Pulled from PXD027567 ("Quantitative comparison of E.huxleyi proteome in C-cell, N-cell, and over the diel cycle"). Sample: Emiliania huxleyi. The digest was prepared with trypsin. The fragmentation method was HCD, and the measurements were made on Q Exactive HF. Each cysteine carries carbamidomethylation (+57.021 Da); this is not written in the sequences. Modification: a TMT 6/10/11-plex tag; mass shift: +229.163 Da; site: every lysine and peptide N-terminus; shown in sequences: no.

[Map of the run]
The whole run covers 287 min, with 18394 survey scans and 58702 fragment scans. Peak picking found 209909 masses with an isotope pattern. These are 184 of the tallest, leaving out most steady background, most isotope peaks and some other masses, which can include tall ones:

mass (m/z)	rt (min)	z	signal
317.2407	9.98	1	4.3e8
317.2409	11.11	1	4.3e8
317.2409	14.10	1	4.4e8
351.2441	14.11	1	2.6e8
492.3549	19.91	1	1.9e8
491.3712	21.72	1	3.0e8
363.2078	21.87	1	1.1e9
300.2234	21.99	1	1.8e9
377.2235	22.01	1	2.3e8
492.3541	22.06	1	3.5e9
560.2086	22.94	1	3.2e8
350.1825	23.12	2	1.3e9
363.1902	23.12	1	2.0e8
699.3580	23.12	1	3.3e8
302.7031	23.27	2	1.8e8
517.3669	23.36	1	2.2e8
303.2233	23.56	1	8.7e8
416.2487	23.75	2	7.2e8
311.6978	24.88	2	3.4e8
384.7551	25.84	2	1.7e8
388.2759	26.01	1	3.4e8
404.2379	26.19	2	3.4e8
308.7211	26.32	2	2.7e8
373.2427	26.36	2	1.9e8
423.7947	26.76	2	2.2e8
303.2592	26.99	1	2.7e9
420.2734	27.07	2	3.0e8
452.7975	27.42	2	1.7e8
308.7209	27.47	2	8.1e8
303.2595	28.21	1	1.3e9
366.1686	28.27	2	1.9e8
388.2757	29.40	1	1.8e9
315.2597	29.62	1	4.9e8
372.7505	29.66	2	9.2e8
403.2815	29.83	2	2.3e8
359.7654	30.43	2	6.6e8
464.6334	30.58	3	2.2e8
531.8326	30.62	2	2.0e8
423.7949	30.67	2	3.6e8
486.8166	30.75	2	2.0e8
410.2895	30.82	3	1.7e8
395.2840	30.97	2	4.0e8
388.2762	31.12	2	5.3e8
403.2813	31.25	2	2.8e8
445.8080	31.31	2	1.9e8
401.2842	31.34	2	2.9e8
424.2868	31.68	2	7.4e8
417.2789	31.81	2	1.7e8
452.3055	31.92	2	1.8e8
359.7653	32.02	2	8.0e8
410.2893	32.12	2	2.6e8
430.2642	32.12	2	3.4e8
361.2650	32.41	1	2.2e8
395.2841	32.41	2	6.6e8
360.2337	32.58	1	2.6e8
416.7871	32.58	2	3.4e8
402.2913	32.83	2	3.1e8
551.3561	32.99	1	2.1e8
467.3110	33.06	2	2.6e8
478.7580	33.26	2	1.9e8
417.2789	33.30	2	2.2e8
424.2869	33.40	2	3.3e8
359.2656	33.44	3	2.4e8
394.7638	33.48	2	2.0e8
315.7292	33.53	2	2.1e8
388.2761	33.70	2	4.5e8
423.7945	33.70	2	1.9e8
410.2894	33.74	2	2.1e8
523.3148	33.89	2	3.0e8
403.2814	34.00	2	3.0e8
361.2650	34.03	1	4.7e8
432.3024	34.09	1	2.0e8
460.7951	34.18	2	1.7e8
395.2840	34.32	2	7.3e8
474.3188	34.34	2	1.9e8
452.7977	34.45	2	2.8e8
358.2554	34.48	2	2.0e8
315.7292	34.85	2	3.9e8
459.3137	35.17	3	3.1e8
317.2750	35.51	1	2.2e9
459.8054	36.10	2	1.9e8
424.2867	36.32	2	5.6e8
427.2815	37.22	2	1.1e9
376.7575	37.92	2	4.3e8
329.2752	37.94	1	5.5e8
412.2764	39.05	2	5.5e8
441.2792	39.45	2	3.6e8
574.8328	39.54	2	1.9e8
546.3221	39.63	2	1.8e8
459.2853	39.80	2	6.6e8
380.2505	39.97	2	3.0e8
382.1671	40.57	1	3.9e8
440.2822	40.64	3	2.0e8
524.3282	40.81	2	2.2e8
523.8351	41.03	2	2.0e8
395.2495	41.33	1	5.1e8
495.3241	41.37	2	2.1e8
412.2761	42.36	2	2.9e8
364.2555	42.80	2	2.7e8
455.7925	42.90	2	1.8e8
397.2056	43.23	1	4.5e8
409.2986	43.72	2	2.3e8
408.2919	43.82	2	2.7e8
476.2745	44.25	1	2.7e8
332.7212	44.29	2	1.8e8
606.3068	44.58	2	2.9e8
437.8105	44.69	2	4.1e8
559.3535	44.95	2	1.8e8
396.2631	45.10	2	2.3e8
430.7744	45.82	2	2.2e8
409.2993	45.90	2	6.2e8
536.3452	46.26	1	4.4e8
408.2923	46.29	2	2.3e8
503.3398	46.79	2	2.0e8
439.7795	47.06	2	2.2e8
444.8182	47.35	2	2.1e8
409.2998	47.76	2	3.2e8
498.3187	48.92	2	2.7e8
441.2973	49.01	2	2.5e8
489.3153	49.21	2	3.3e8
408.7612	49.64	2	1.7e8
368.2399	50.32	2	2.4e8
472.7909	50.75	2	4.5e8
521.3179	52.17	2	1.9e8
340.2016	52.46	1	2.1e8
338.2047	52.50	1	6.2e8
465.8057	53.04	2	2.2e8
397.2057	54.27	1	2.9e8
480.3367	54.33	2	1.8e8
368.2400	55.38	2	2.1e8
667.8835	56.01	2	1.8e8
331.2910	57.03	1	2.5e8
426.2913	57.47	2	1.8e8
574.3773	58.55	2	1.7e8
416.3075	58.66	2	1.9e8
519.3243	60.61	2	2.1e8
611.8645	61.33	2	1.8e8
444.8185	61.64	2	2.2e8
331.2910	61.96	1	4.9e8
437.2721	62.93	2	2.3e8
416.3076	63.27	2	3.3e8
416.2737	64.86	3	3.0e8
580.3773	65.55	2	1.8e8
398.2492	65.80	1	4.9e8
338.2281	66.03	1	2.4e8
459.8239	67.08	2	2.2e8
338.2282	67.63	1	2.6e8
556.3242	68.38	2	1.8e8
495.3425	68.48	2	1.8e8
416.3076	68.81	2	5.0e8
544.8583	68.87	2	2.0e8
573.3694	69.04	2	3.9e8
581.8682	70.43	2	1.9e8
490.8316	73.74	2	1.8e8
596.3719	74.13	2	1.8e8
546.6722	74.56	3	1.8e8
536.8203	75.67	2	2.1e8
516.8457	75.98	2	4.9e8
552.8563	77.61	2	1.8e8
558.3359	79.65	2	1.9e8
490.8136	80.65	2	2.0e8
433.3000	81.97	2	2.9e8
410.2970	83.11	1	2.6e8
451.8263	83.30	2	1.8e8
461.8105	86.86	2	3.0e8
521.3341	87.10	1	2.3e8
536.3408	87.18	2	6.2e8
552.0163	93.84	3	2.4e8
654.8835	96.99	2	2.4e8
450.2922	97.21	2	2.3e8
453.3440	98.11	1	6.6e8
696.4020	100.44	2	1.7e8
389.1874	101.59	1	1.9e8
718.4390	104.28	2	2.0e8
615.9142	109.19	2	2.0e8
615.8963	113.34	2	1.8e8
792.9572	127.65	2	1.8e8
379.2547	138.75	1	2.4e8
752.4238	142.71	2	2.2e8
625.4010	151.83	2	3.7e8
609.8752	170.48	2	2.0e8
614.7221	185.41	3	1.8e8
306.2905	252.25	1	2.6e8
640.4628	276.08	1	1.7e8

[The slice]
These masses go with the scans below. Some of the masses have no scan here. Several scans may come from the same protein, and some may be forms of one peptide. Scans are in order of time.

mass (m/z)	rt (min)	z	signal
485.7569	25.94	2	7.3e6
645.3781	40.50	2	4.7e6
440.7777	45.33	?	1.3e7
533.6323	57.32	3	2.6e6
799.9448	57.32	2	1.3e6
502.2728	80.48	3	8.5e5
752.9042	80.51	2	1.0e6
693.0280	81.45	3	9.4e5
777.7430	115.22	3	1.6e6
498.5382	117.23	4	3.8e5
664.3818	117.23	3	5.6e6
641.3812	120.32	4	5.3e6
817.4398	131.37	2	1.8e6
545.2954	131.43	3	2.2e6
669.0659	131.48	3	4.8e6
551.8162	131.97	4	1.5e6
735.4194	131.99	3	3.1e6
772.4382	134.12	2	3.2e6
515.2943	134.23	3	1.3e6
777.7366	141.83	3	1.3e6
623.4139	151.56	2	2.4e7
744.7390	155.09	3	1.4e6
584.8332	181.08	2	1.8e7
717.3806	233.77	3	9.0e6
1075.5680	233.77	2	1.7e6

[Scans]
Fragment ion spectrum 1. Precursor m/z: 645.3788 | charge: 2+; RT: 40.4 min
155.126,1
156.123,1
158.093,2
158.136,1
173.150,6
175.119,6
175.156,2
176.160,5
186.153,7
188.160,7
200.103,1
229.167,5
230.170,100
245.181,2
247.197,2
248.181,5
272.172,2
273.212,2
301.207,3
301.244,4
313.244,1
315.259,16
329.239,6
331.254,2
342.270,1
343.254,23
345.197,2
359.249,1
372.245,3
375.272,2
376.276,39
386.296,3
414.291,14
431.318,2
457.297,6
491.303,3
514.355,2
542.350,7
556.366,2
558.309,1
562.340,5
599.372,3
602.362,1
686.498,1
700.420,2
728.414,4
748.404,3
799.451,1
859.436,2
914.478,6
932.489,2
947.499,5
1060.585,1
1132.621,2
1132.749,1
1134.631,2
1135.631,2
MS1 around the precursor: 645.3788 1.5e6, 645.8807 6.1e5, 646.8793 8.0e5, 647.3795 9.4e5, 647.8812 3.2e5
Peptide call: LAQGEADK (prob. 99%)
From: Phage shock protein A (EMIHUDRAFT_465242, R1D7G1)
Interpreted peaks:
230.170,intact tag
315.259,a1
343.254,b1
359.249,y1-NH3
376.276,y1
386.296,a2
414.291,b2
491.303,y2
514.355,a3
542.350,b3
562.340,y3
599.372,b4
700.420,a5
728.414,b5
748.404,y5
799.451,b6
859.436,y6-NH3
914.478,b7
947.499,y7

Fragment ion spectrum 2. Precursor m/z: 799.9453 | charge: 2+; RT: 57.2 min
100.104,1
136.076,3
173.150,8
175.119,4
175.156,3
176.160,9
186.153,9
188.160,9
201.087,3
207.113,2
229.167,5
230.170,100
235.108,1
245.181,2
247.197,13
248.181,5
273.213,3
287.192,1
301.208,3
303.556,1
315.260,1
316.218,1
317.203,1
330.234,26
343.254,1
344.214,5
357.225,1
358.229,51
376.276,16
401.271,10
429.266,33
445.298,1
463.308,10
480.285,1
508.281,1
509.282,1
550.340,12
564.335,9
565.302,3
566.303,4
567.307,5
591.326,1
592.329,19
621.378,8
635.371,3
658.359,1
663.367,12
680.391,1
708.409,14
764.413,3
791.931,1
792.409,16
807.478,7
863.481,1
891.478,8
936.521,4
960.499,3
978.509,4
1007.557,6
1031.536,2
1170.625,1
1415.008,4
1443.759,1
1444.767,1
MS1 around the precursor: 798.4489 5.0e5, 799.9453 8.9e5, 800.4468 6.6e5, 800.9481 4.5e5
Peptide call: QAYAEVSASSK (prob. 99%)
From: Phage shock protein A (EMIHUDRAFT_465242, R1D7G1)
Interpreted peaks:
136.076,immonium Y
201.087,int AE
207.113,int AY-CO
230.170,intact tag
235.108,int AY
330.234,a1
358.229,b1
376.276,y1
401.271,a2
429.266,b2
445.298,y2-H2O
463.308,y2
550.340,y3
564.335,a3
592.329,b3
621.378,y4
635.371,a4
663.367,b4
708.409,y5
764.413,a5
792.409,b5
807.478,y6
863.481,a6
891.478,b6
936.521,y7
960.499,b7-H2O
978.509,b7
1007.557,y8
1031.536,b8-H2O
1170.625,y9

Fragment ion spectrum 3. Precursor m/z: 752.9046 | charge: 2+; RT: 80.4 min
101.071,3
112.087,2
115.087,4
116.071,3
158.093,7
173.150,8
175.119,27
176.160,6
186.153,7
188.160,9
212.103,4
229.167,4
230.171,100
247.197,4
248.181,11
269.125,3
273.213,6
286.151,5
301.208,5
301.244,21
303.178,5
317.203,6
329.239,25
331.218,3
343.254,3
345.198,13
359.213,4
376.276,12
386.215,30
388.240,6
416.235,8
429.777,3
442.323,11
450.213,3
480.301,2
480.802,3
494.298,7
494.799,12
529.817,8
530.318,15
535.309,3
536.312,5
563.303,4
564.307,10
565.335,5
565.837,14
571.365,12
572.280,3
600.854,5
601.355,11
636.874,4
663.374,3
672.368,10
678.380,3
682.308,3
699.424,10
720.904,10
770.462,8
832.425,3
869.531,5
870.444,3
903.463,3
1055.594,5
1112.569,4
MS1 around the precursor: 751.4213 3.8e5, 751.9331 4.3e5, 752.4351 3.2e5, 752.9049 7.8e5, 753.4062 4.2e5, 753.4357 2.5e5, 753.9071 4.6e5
Peptide call: VLEQAVADM[Oxidation]QR (prob. 99%)
From: Phage shock protein A (EMIHUDRAFT_465242, R1D7G1)
Interpreted peaks:
101.071,immonium Q
112.087,immonium R-NH3
158.093,y1-NH3
175.119,y1
230.171,intact tag
286.151,y2-NH3
301.244,a1
303.178,y2
329.239,b1
386.215,y3-CH4SO
442.323,b2
450.213,y3
571.365,b3
572.280,y5-CH4SO
699.424,b4
720.904,parent-CH4SO 2+
770.462,b5
869.531,b6
870.444,y8-CH4SO
1055.594,b8
1112.569,y10-CH4SO

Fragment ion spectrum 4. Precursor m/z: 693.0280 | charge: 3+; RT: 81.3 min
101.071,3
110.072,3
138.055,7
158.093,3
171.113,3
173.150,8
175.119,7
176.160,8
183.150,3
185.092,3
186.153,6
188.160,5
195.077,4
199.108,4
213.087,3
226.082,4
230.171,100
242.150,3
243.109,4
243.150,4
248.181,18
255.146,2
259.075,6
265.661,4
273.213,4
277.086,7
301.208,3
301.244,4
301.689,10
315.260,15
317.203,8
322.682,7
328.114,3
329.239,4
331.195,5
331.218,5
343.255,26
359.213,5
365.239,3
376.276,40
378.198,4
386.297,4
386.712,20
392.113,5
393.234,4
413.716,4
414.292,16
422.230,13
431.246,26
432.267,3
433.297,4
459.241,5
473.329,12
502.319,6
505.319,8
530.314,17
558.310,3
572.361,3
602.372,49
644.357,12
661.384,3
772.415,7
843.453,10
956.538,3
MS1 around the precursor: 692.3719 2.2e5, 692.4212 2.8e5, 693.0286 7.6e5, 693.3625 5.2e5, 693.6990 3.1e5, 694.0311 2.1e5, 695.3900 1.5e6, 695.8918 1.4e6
Peptide call: SNVNQALGAM[Oxidation]EDPEK (prob. 99%)
From: Phage shock protein A (EMIHUDRAFT_465242, R1D7G1)
Interpreted peaks:
101.071,immonium Q
230.171,intact tag
242.150,int ALG
301.689,y3 2+
317.203,b1
376.276,y1
392.113,int M[Oxidation]ED
431.246,b2
502.319,a3
505.319,y2
530.314,b3
602.372,y3
644.357,b4
772.415,b5
843.453,b6
956.538,b7

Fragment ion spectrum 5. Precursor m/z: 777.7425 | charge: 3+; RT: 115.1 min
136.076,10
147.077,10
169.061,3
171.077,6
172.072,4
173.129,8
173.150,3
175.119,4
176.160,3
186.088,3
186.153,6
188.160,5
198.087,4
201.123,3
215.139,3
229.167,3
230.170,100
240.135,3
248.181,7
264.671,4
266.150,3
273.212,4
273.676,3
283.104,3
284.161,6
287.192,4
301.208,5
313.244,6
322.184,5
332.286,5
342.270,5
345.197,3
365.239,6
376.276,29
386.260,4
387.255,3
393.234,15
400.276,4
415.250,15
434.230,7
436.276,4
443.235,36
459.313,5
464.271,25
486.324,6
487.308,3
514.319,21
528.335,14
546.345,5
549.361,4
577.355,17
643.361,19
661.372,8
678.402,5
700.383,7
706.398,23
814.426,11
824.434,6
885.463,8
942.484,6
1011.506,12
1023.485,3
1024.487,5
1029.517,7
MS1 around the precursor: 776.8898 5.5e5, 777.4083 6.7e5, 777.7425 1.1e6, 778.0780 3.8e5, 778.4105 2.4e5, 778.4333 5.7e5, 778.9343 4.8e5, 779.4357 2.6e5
Peptide call: GQVEGNAGSLTSLYDSM[Oxidation]K (prob. 90%)
From: Phage shock protein A (EMIHUDRAFT_465242, R1D7G1)
Interpreted peaks:
136.076,immonium Y
230.170,intact tag
287.192,b1
376.276,y1
387.255,a2
415.250,b2
459.313,y2-CH4SO
486.324,a3
514.319,b3
546.345,y3-CH4SO
643.361,b4
661.372,y4-CH4SO
700.383,b5
814.426,b6
824.434,y5-CH4SO
885.463,b7
942.484,b8
1011.506,b9-H2O
1029.517,b9

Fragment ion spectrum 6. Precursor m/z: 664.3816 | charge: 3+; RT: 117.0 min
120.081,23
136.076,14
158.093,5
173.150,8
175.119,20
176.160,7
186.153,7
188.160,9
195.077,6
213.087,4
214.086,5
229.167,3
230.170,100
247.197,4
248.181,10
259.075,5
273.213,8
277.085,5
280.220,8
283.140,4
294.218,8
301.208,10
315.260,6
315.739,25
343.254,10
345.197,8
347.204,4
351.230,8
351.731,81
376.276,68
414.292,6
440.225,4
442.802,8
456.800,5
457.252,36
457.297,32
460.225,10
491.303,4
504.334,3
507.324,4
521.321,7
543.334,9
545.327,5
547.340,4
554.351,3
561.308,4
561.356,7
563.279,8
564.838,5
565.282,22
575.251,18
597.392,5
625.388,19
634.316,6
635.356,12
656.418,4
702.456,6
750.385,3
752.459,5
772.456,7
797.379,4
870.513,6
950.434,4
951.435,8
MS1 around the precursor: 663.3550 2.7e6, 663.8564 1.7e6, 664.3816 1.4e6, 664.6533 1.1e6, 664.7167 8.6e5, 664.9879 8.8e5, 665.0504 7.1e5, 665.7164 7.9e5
Peptide call: KDPLESIDSGDK (prob. 99%)
From: Mg-protoporphyrin IX chelatase (chlI, Q4G388)
Interpreted peaks:
230.170,intact tag
294.218,b1 2+
351.731,b2 2+
376.276,y1
456.800,b4 2+
491.303,y2
521.321,b5 2+
564.838,b6 2+
635.356,y4
702.456,b2
750.385,y5

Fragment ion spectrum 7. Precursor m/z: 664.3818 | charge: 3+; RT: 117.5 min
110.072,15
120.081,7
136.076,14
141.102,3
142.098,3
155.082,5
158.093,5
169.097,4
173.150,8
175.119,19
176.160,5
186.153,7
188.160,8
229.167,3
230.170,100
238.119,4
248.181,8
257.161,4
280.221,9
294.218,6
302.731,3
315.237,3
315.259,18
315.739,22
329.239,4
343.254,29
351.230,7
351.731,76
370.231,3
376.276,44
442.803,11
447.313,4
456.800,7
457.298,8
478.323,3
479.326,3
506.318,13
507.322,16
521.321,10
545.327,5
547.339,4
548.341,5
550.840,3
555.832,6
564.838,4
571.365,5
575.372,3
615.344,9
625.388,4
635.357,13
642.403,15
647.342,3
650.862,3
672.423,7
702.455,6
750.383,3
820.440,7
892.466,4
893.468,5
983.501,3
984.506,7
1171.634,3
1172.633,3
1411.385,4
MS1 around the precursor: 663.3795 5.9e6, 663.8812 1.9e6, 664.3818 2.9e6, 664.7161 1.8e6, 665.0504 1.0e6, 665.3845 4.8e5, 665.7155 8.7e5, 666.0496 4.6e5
Same precursor as scan 6. The peaks in common include that scan's b2, b2 2+, b4 2+, b5 2+, b6 2+, y1, y4 and y5.
Peptide call: KDPLESIDSGDK (prob. 99%)
From: Mg-protoporphyrin IX chelatase (chlI, Q4G388)
Interpreted peaks:
230.170,intact tag
294.218,b1 2+
351.731,b2 2+
376.276,y1
456.800,b4 2+
521.321,b5 2+
555.832,b6-H2O 2+
564.838,b6 2+
635.357,y4
702.455,b2
750.383,y5

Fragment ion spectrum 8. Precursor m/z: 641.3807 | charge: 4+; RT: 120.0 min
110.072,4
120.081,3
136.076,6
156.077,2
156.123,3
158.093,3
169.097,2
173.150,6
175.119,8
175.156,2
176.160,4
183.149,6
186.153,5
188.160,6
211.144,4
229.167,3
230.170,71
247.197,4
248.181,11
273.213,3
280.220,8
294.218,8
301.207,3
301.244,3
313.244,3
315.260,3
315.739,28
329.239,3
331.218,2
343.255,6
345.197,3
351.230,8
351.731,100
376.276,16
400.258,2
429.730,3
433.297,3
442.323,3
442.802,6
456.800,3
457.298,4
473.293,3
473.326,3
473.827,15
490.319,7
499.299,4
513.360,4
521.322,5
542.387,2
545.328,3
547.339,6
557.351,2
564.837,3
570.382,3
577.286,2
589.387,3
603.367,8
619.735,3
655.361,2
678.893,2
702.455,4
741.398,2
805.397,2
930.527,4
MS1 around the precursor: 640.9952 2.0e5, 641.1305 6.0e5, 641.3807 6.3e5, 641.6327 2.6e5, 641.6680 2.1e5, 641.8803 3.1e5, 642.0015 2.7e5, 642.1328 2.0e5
Peptide call: KDPLESIDSGDKVNK selected as M+1 (prob. 99%)
From: Mg-protoporphyrin IX chelatase (chlI, Q4G388)
Interpreted peaks:
230.170,intact tag
294.218,b1 2+
351.731,b2 2+
376.276,y1
400.258,b3 2+
456.800,b4 2+
457.298,b4 2+ iso1
473.293,y2-NH3
473.827,y4 2+
490.319,y2
521.322,b5 2+
564.837,b6 2+
589.387,y3
603.367,y7 2+
678.893,b8 2+
702.455,b2
930.527,y13 2+

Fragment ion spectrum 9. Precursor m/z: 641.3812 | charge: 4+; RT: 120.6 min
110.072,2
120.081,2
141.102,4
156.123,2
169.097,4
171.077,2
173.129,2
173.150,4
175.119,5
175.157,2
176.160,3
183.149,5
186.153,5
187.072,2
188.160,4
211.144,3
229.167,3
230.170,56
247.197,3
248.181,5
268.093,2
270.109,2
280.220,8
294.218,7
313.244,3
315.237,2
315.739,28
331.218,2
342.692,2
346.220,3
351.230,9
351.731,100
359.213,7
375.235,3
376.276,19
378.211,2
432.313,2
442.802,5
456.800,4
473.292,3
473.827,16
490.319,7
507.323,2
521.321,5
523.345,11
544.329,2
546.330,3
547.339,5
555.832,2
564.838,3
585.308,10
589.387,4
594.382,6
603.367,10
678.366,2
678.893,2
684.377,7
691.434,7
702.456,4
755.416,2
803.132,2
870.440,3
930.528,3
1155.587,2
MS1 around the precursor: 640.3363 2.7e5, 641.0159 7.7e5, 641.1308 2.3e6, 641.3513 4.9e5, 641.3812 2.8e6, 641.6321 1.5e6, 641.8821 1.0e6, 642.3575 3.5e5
Peptide call: KDPLESIDSGDKVNK selected as M+1 (prob. 99%)
From: Mg-protoporphyrin IX chelatase (chlI, Q4G388)
Interpreted peaks:
183.149,int PL-CO
211.144,int PL
230.170,intact tag
294.218,b1 2+
351.731,b2 2+
376.276,y1
456.800,b4 2+
473.292,y2-NH3
473.827,y4 2+
490.319,y2
521.321,b5 2+
555.832,b6-H2O 2+
564.838,b6 2+
589.387,y3
603.367,y7 2+
678.893,b8 2+
702.456,b2
930.528,y13 2+

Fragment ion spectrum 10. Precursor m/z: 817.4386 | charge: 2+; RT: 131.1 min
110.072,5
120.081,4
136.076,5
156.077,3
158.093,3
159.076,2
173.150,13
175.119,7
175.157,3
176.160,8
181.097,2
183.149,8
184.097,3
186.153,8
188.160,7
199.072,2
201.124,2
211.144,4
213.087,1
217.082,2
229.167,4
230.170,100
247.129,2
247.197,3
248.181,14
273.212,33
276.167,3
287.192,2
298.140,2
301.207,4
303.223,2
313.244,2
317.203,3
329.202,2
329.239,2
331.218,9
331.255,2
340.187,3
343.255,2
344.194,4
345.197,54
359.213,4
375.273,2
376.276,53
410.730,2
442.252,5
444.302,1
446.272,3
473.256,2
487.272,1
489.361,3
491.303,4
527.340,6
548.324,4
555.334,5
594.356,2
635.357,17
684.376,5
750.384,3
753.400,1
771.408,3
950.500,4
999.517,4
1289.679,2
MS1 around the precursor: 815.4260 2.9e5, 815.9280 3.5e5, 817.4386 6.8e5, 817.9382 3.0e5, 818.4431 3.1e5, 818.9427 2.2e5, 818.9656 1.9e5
Compared with scan 6, the neutral mass is about 357.26 Da lighter. The peaks in common include that scan's y1, y2, y4 and y5. Moved by the same mass: that scan's b2 to 345.197 (b1 here).
Peptide call: DPLESIDSGDK (prob. 99%)
From: Mg-protoporphyrin IX chelatase (chlI, Q4G388)
Interpreted peaks:
230.170,intact tag
317.203,a1
340.187,int PLE
345.197,b1
376.276,y1
442.252,b2
491.303,y2
527.340,a3
548.324,y3
555.334,b3
635.357,y4
684.376,b4
750.384,y5
753.400,b5-H2O
771.408,b5
950.500,y7
999.517,b7
1289.679,y10

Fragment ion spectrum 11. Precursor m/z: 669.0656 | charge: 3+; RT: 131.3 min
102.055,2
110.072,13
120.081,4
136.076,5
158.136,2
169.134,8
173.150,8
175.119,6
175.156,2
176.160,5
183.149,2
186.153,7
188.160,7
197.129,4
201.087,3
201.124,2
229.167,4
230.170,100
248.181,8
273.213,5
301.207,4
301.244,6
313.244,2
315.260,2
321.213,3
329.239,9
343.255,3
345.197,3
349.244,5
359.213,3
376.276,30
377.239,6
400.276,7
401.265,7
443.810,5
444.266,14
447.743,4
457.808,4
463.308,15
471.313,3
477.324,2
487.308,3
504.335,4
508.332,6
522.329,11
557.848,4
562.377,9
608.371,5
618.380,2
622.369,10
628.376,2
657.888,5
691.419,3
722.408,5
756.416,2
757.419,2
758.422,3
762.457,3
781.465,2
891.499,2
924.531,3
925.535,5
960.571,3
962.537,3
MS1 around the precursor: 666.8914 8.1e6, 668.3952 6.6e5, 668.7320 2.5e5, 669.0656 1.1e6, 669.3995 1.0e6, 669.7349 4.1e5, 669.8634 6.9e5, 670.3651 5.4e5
Peptide call: VDKLEAEAEVSK (prob. 99%)
From: Phage shock protein A (EMIHUDRAFT_465242, R1D7G1)
Interpreted peaks:
102.055,immonium E
230.170,intact tag
301.244,a1
329.239,b1
376.276,y1
401.265,b3 2+
444.266,b2
457.808,b4 2+
463.308,y2
522.329,b5 2+
557.848,b6 2+
562.377,y3
622.369,b7 2+
657.888,b8 2+
691.419,y4
722.408,b9 2+
762.457,y5
781.465,y10 2+
891.499,y6
962.537,y7

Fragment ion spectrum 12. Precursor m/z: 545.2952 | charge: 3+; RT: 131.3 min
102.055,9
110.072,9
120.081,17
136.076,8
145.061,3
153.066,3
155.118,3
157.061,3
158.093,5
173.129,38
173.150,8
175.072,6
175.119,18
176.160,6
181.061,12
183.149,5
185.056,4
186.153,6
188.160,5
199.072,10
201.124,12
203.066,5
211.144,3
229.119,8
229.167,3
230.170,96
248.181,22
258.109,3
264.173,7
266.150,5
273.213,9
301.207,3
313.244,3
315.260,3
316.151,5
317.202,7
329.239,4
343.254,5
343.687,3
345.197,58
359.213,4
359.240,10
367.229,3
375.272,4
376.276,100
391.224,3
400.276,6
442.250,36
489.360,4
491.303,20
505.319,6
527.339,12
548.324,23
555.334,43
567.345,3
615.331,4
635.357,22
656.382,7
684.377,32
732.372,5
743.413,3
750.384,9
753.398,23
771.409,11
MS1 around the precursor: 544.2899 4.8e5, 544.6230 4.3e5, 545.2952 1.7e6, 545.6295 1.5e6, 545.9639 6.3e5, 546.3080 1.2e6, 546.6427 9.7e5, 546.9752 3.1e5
Same neutral mass as scan 10, at another charge and at about the same time. The peaks in common include that scan's b3, b4, b5, y1, y2, y3, y4 and y5.
Peptide call: DPLESIDSGDK (prob. 99%)
From: Mg-protoporphyrin IX chelatase (chlI, Q4G388)
Interpreted peaks:
102.055,immonium E
145.061,int SG
173.129,int SI-CO
175.072,int DS-CO
183.149,int PL-CO
185.056,int DS-H2O
201.124,int SI
203.066,int DS
211.144,int PL
229.119,int ID
230.170,intact tag
266.150,y3-NH3 2+
316.151,int SID
317.202,a1
345.197,b1
376.276,y1
442.250,b2
491.303,y2
527.339,a3
548.324,y3
555.334,b3
635.357,y4
656.382,a4
684.377,b4
732.372,y5-H2O
743.413,a5
750.384,y5
753.398,b5-H2O
771.409,b5

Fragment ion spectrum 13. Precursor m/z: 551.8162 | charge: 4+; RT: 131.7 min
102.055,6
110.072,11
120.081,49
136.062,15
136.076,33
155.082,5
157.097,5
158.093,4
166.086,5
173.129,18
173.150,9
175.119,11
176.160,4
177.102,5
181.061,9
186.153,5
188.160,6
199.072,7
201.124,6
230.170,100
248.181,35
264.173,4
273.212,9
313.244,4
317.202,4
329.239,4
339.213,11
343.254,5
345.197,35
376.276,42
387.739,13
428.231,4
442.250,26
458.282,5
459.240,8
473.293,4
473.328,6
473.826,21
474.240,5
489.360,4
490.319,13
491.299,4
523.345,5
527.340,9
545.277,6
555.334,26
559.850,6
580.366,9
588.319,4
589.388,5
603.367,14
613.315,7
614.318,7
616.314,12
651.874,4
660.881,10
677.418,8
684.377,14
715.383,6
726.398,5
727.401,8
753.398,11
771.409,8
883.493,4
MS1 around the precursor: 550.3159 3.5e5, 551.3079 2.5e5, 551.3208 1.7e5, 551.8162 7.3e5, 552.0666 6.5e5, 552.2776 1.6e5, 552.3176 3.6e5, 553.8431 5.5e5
Relative to scan 12, this peptide measures about 570.37 Da heavier. Shared peaks include that scan's b1, b2, b3, b4, b5 and y1.
Peptide call: DPLESIDSGDKVNK (prob. 99%)
From: Mg-protoporphyrin IX chelatase (chlI, Q4G388)
Interpreted peaks:
102.055,immonium E
230.170,intact tag
317.202,a1
345.197,b1
376.276,y1
442.250,b2
473.293,y2-NH3
473.826,y4 2+
490.319,y2
527.340,a3
555.334,b3
559.850,y6 2+
589.388,y3
603.367,y7 2+
651.874,y8-H2O 2+
660.881,y8 2+
684.377,b4
753.398,b5-H2O
771.409,b5

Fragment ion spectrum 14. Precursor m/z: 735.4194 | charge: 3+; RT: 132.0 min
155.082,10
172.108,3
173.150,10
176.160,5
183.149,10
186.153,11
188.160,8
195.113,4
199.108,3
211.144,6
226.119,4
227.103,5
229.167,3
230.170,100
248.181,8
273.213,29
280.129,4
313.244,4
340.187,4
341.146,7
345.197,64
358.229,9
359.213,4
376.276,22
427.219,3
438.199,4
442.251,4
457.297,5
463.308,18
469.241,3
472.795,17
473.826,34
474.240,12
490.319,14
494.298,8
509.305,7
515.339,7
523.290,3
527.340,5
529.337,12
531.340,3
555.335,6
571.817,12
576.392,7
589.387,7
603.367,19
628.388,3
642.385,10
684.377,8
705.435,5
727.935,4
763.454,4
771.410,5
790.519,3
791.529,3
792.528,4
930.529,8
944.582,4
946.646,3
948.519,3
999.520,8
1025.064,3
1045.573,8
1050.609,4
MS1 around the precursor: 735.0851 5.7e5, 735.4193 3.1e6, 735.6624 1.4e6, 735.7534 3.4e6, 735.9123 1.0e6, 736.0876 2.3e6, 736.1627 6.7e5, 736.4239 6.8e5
The same neutral mass as scan 13, at another charge and at about the same time. Recurring here: that scan's b3, b4, b5, y1, y2, y3, y4 2+ and y7 2+.
Peptide call: DPLESIDSGDKVNK (prob. 99%)
From: Mg-protoporphyrin IX chelatase (chlI, Q4G388)
Interpreted peaks:
230.170,intact tag
340.187,int PLE
345.197,b1
376.276,y1
427.219,int PLES
442.251,b2
473.826,y4 2+
490.319,y2
527.340,a3
531.340,y5 2+
555.335,b3
589.387,y3
603.367,y7 2+
684.377,b4
771.410,b5
930.529,y13 2+
946.646,y4
999.520,b7

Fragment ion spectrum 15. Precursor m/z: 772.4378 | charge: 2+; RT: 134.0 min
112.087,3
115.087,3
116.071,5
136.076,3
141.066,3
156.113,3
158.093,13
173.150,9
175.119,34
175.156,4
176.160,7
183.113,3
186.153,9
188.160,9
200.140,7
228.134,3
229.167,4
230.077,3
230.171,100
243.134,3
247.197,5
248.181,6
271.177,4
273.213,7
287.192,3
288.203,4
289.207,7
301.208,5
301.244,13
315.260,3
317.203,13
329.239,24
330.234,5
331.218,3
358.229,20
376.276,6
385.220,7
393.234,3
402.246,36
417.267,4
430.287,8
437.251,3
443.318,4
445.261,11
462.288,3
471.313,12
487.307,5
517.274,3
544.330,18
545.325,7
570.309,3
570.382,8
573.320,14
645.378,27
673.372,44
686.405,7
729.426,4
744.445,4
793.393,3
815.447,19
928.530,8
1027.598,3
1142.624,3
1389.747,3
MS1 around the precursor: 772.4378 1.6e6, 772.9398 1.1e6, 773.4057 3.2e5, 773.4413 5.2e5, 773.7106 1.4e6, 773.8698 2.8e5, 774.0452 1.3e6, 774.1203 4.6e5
Peptide call: SQQLELVDNLR (prob. 99%)
From: Phage shock protein A (EMIHUDRAFT_465242, R1D7G1)
Interpreted peaks:
112.087,immonium R-NH3
158.093,y1-NH3
175.119,y1
230.171,intact tag
271.177,y2-NH3
288.203,y2
289.207,a1
317.203,b1
385.220,y3-NH3
402.246,y3
417.267,a2
445.261,b2
517.274,y4
545.325,a3
573.320,b3
686.405,b4
729.426,y6
815.447,b5
928.530,b6
1027.598,b7
1142.624,b8

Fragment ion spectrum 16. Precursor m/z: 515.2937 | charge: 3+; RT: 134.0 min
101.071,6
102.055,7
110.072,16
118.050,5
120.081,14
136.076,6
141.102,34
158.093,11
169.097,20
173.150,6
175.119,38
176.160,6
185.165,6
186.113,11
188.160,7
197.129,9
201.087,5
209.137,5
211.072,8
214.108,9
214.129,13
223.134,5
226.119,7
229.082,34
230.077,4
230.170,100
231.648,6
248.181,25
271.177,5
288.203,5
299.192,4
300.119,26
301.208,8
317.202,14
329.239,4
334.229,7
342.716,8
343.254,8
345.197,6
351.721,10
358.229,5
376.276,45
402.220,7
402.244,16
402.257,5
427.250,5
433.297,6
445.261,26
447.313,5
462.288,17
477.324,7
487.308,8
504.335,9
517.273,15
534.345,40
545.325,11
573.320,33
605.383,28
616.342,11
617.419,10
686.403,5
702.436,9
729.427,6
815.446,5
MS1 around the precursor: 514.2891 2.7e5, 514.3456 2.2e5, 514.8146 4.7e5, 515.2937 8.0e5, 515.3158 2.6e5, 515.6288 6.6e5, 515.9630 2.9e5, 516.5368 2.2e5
Same neutral mass as scan 15, at another charge and at about the same time. The peaks in common include scan 15's b3, b4, b5, y1, y2, y3, y4 and y6.
Peptide call: SQQLELVDNLR (prob. 99%)
From: Phage shock protein A (EMIHUDRAFT_465242, R1D7G1)
Interpreted peaks:
101.071,immonium Q
102.055,immonium E
158.093,y1-NH3
175.119,y1
230.170,intact tag
271.177,y2-NH3
288.203,y2
317.202,b1
402.244,y3
427.250,b2-H2O
445.261,b2
517.273,y4
545.325,a3
573.320,b3
616.342,y5
686.403,b4
729.427,y6
815.446,b5

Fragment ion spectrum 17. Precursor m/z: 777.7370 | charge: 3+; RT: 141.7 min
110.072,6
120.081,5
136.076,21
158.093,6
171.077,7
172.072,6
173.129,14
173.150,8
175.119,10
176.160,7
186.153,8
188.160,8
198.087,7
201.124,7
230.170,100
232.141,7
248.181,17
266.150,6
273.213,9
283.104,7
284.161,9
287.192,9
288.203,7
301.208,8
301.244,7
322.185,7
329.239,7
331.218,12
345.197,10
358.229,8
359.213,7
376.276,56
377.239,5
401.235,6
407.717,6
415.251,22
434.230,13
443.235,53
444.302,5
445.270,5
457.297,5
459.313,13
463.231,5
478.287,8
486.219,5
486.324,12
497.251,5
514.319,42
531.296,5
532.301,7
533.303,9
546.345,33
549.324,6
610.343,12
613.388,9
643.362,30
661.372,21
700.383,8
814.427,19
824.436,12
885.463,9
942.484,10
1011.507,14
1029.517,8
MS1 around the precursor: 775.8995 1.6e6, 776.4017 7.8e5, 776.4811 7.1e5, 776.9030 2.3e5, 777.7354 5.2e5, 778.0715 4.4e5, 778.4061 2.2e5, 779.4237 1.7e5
The same precursor as scan 5, but 27 min later. The peaks in common include that scan's b3, b4, b5, b6, b7, b8, b9 and y1.
Peptide call: GQVEGNAGSLTSLYDSM[Oxidation]K (prob. 99%)
From: Phage shock protein A (EMIHUDRAFT_465242, R1D7G1)
Interpreted peaks:
136.076,immonium Y
230.170,intact tag
287.192,b1
376.276,y1
415.251,b2
459.313,y2-CH4SO
486.324,a3
514.319,b3
546.345,y3-CH4SO
610.343,y3
643.362,b4
661.372,y4-CH4SO
700.383,b5
814.427,b6
824.436,y5-CH4SO
885.463,b7
942.484,b8
1011.507,b9-H2O
1029.517,b9

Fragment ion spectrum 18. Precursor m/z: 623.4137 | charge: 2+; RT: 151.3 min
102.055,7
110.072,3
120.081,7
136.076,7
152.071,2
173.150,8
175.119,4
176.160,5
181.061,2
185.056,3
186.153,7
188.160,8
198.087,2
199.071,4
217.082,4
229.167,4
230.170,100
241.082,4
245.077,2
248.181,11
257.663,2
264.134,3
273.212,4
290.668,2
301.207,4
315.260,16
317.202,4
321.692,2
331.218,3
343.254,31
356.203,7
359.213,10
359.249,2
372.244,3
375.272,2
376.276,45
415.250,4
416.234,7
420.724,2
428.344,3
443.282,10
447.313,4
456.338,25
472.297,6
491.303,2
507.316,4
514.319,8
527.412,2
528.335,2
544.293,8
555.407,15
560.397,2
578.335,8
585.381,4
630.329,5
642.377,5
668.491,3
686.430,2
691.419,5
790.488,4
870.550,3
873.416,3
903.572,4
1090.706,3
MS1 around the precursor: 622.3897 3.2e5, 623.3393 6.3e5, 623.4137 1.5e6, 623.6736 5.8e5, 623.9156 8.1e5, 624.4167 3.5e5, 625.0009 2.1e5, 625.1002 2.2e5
Peptide call: LLVISDK (prob. 85%)
From: Phytase-like domain-containing protein (EMIHUDRAFT_449271, R1DJ92)
Interpreted peaks:
230.170,intact tag
315.260,a1
343.254,b1
359.249,y1-NH3
376.276,y1
428.344,a2
443.282,y6-H2O 2+
456.338,b2
491.303,y2
527.412,a3
555.407,b3
578.335,y3
668.491,b4
691.419,y4
790.488,y5
870.550,b6
903.572,y6

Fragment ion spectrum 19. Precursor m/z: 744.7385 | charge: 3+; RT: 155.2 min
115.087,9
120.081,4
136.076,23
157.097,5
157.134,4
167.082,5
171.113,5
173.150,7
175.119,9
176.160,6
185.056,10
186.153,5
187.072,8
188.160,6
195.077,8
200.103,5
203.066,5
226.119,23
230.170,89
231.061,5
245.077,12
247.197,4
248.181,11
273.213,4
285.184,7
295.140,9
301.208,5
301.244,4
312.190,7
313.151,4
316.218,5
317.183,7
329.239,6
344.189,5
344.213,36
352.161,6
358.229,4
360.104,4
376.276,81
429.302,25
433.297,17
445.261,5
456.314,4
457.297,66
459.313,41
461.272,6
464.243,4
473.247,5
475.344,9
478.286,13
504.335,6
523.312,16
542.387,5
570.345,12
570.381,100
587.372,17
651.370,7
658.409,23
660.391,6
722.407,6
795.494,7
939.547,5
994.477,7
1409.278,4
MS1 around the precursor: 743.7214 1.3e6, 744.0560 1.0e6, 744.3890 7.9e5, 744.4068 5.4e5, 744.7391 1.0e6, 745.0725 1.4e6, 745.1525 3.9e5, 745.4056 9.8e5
Peptide call: NILPQSGVDDELAQM[Oxidation]K (prob. 95%)
From: Phage shock protein A (EMIHUDRAFT_465242, R1D7G1)
Interpreted peaks:
157.097,int GV
200.103,int AQ
203.066,int DD-CO
226.119,int PQ
230.170,intact tag
231.061,int DD
245.077,int DE
295.140,int PQS-H2O
313.151,int PQS
316.218,a1
344.213,b1
360.104,int DDE
376.276,y1
429.302,a2
457.297,b2
459.313,y2-CH4SO
523.312,y2
542.387,a3
570.381,b3
587.372,y3-CH4SO
651.370,y3
658.409,y4-CH4SO
722.407,y4
795.494,b5
939.547,b7

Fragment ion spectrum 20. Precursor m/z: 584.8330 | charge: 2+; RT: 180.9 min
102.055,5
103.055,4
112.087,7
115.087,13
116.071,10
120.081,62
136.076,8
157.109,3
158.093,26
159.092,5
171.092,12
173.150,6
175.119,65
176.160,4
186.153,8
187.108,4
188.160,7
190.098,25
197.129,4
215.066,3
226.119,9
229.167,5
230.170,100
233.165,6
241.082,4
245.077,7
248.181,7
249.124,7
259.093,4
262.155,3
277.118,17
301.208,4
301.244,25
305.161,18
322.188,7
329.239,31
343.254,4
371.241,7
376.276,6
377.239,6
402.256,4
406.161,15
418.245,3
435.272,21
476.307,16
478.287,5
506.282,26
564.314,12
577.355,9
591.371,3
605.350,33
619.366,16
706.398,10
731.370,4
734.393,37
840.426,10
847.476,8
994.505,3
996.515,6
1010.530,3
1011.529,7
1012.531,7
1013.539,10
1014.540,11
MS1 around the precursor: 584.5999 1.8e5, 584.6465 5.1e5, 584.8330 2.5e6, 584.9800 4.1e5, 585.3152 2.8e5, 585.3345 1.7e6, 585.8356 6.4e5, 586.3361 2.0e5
Peptide call: VFEEIFR (prob. 99%)
From: Mg-protoporphyrin IX chelatase (chlI, Q4G388)
Interpreted peaks:
102.055,immonium E
112.087,immonium R-NH3
120.081,immonium F
157.109,y1-H2O
158.093,y1-NH3
175.119,y1
230.170,intact tag
241.082,int EE-H2O
249.124,int FE-CO
259.093,int EE
277.118,int FE
301.244,a1
305.161,y2-NH3
322.188,y2
329.239,b1
406.161,int FEE
418.245,y3-NH3
435.272,y3
476.307,b2
564.314,y4
577.355,a3
605.350,b3
706.398,a4
734.393,b4
840.426,y6
847.476,b5

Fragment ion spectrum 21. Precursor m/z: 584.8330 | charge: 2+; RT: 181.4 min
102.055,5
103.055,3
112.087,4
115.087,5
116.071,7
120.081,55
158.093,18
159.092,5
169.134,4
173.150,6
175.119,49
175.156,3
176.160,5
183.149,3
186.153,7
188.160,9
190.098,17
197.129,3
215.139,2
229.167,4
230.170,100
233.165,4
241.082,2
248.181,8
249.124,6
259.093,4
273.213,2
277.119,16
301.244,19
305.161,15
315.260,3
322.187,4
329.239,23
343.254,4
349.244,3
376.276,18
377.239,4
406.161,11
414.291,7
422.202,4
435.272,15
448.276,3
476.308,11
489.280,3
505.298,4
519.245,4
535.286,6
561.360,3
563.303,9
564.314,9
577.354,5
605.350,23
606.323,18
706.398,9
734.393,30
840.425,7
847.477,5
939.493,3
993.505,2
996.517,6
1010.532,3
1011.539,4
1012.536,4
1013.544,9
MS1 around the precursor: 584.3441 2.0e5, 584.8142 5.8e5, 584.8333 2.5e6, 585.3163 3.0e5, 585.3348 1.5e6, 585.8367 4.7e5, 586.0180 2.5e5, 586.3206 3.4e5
Same precursor as scan 20. Shared peaks include scan 20's b3, b4, b5, y1, y2, y3, y4 and y6.
Peptide call: VFEEIFR (prob. 99%)
From: Mg-protoporphyrin IX chelatase (chlI, Q4G388)
Interpreted peaks:
102.055,immonium E
112.087,immonium R-NH3
120.081,immonium F
158.093,y1-NH3
175.119,y1
230.170,intact tag
241.082,int EE-H2O
249.124,int FE-CO
259.093,int EE
277.119,int FE
301.244,a1
305.161,y2-NH3
322.187,y2
329.239,b1
406.161,int FEE
435.272,y3
476.308,b2
519.245,int FEEI
564.314,y4
577.354,a3
605.350,b3
706.398,a4
734.393,b4
840.425,y6
847.477,b5

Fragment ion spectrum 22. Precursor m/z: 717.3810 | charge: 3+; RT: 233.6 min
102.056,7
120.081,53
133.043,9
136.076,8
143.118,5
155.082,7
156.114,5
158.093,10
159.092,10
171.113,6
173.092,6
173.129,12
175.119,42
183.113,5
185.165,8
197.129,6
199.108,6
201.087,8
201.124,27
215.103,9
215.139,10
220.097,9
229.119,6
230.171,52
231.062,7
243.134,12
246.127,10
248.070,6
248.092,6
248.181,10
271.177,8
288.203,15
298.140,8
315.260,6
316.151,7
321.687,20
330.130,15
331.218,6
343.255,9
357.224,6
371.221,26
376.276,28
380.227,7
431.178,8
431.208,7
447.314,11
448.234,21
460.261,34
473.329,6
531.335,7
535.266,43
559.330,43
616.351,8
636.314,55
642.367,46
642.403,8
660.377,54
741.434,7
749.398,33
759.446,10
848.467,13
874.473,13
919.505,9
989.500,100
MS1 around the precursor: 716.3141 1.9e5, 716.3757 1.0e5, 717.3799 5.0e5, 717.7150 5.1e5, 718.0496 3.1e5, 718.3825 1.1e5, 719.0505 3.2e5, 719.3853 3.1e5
Peptide call: TEVTVDDIEAVITSCLR (prob. 99%)
From: Mg-protoporphyrin IX chelatase (chlI, Q4G388)
Interpreted peaks:
102.056,immonium E
133.043,immonium C(cam)
143.118,int AV-CO
158.093,y1-NH3
171.113,int AV
173.092,int EA-CO
173.129,int VT-CO
175.119,y1
183.113,int VT-H2O
197.129,int IT-H2O
201.087,int EA
201.124,int VT
215.103,int VD
215.139,int IT
229.119,int EV
230.171,intact tag
231.062,int DD
243.134,int IE
248.070,int SC
271.177,y2-NH3
288.203,y2
298.140,int TVD-H2O
316.151,int TVD
330.130,int VDD
331.218,b1
431.178,int TVDD
431.208,y3-NH3
448.234,y3
460.261,b2
531.335,a3
535.266,y4
559.330,b3
636.314,y5
642.367,b4-H2O
660.377,b4
741.434,b5-H2O
749.398,y6
759.446,b5
848.467,y7
874.473,b6
919.505,y8
989.500,b7

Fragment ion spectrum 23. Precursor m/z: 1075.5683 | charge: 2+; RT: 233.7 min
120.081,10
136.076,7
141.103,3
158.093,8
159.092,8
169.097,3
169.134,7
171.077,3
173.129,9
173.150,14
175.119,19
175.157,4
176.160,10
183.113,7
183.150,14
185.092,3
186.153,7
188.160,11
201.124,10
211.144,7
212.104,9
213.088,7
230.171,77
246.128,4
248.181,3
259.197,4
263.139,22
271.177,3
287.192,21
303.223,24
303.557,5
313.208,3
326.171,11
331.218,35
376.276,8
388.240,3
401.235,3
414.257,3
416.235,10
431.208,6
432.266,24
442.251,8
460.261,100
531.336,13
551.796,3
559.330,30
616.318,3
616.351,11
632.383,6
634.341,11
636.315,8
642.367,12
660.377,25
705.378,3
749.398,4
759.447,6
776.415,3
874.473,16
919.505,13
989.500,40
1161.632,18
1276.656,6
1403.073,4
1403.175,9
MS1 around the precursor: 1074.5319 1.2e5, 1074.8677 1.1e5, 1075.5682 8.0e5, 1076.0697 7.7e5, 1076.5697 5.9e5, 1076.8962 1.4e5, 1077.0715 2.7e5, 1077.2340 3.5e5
The same neutral mass as scan 22, in a different charge state and at about the same time. Shared peaks include scan 22's b4, b5, b6, b7, y1, y5, y6 and y8.
Peptide call: TEVTVDDIEAVITSCLR (prob. 99%)
From: Mg-protoporphyrin IX chelatase (chlI, Q4G388)
Interpreted peaks:
158.093,y1-NH3
173.129,int VT-CO
175.119,y1
183.113,int VT-H2O
201.124,int VT
230.171,intact tag
271.177,y2-NH3
303.223,a1
331.218,b1
431.208,y3-NH3
432.266,a2
442.251,b2-H2O
460.261,b2
531.336,a3
559.330,b3
632.383,a4
636.315,y5
642.367,b4-H2O
660.377,b4
749.398,y6
759.447,b5
874.473,b6
919.505,y8
989.500,b7
1161.632,y10
1276.656,y11

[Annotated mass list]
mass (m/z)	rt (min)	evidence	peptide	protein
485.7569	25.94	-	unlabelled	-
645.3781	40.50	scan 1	LAQGEADK	Phage shock protein A (R1D7G1)
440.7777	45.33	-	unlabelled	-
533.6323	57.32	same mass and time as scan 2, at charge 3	QAYAEVSASSK	Phage shock protein A (R1D7G1)
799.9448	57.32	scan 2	QAYAEVSASSK	Phage shock protein A (R1D7G1)
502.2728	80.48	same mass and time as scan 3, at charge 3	VLEQAVADM[Oxidation]QR	Phage shock protein A (R1D7G1)
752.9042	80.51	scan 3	VLEQAVADM[Oxidation]QR	Phage shock protein A (R1D7G1)
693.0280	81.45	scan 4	SNVNQALGAM[Oxidation]EDPEK	Phage shock protein A (R1D7G1)
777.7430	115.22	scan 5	GQVEGNAGSLTSLYDSM[Oxidation]K	Phage shock protein A (R1D7G1)
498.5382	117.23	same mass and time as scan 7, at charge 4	KDPLESIDSGDK	chlI
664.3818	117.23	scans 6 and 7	KDPLESIDSGDK	chlI
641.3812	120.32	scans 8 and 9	KDPLESIDSGDKVNK selected as M+1	chlI
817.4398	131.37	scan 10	DPLESIDSGDK	chlI
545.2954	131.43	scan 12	DPLESIDSGDK	chlI
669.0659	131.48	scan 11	VDKLEAEAEVSK	Phage shock protein A (R1D7G1)
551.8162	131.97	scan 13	DPLESIDSGDKVNK	chlI
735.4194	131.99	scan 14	DPLESIDSGDKVNK	chlI
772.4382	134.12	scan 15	SQQLELVDNLR	Phage shock protein A (R1D7G1)
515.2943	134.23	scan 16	SQQLELVDNLR	Phage shock protein A (R1D7G1)
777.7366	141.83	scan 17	GQVEGNAGSLTSLYDSM[Oxidation]K	Phage shock protein A (R1D7G1)
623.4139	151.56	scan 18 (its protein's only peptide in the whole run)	LLVISDK	Phytase-like domain-containing protein (R1DJ92) (rests on one peptide)
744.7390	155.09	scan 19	NILPQSGVDDELAQM[Oxidation]K	Phage shock protein A (R1D7G1)
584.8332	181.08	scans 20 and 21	VFEEIFR	chlI
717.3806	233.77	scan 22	TEVTVDDIEAVITSCLR	chlI
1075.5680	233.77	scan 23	TEVTVDDIEAVITSCLR	chlI

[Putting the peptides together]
- Scans 1, 2, 3, 4, 5, 11, 15, 16, 17 and 19: 8 peptides of Phage shock protein A (EMIHUDRAFT_465242, R1D7G1). These scans cover residues 13-38, 45-55, 63-70, 95-123, 175-186 and 224-239 of its 251 residues.
- Scans 6, 7, 8, 9, 10, 12, 13, 14, 20, 21, 22 and 23: 6 peptides of Mg-protoporphyrin IX chelatase (chlI, Q4G388). These scans cover residues 309-325 and 330-351 of its 351 residues.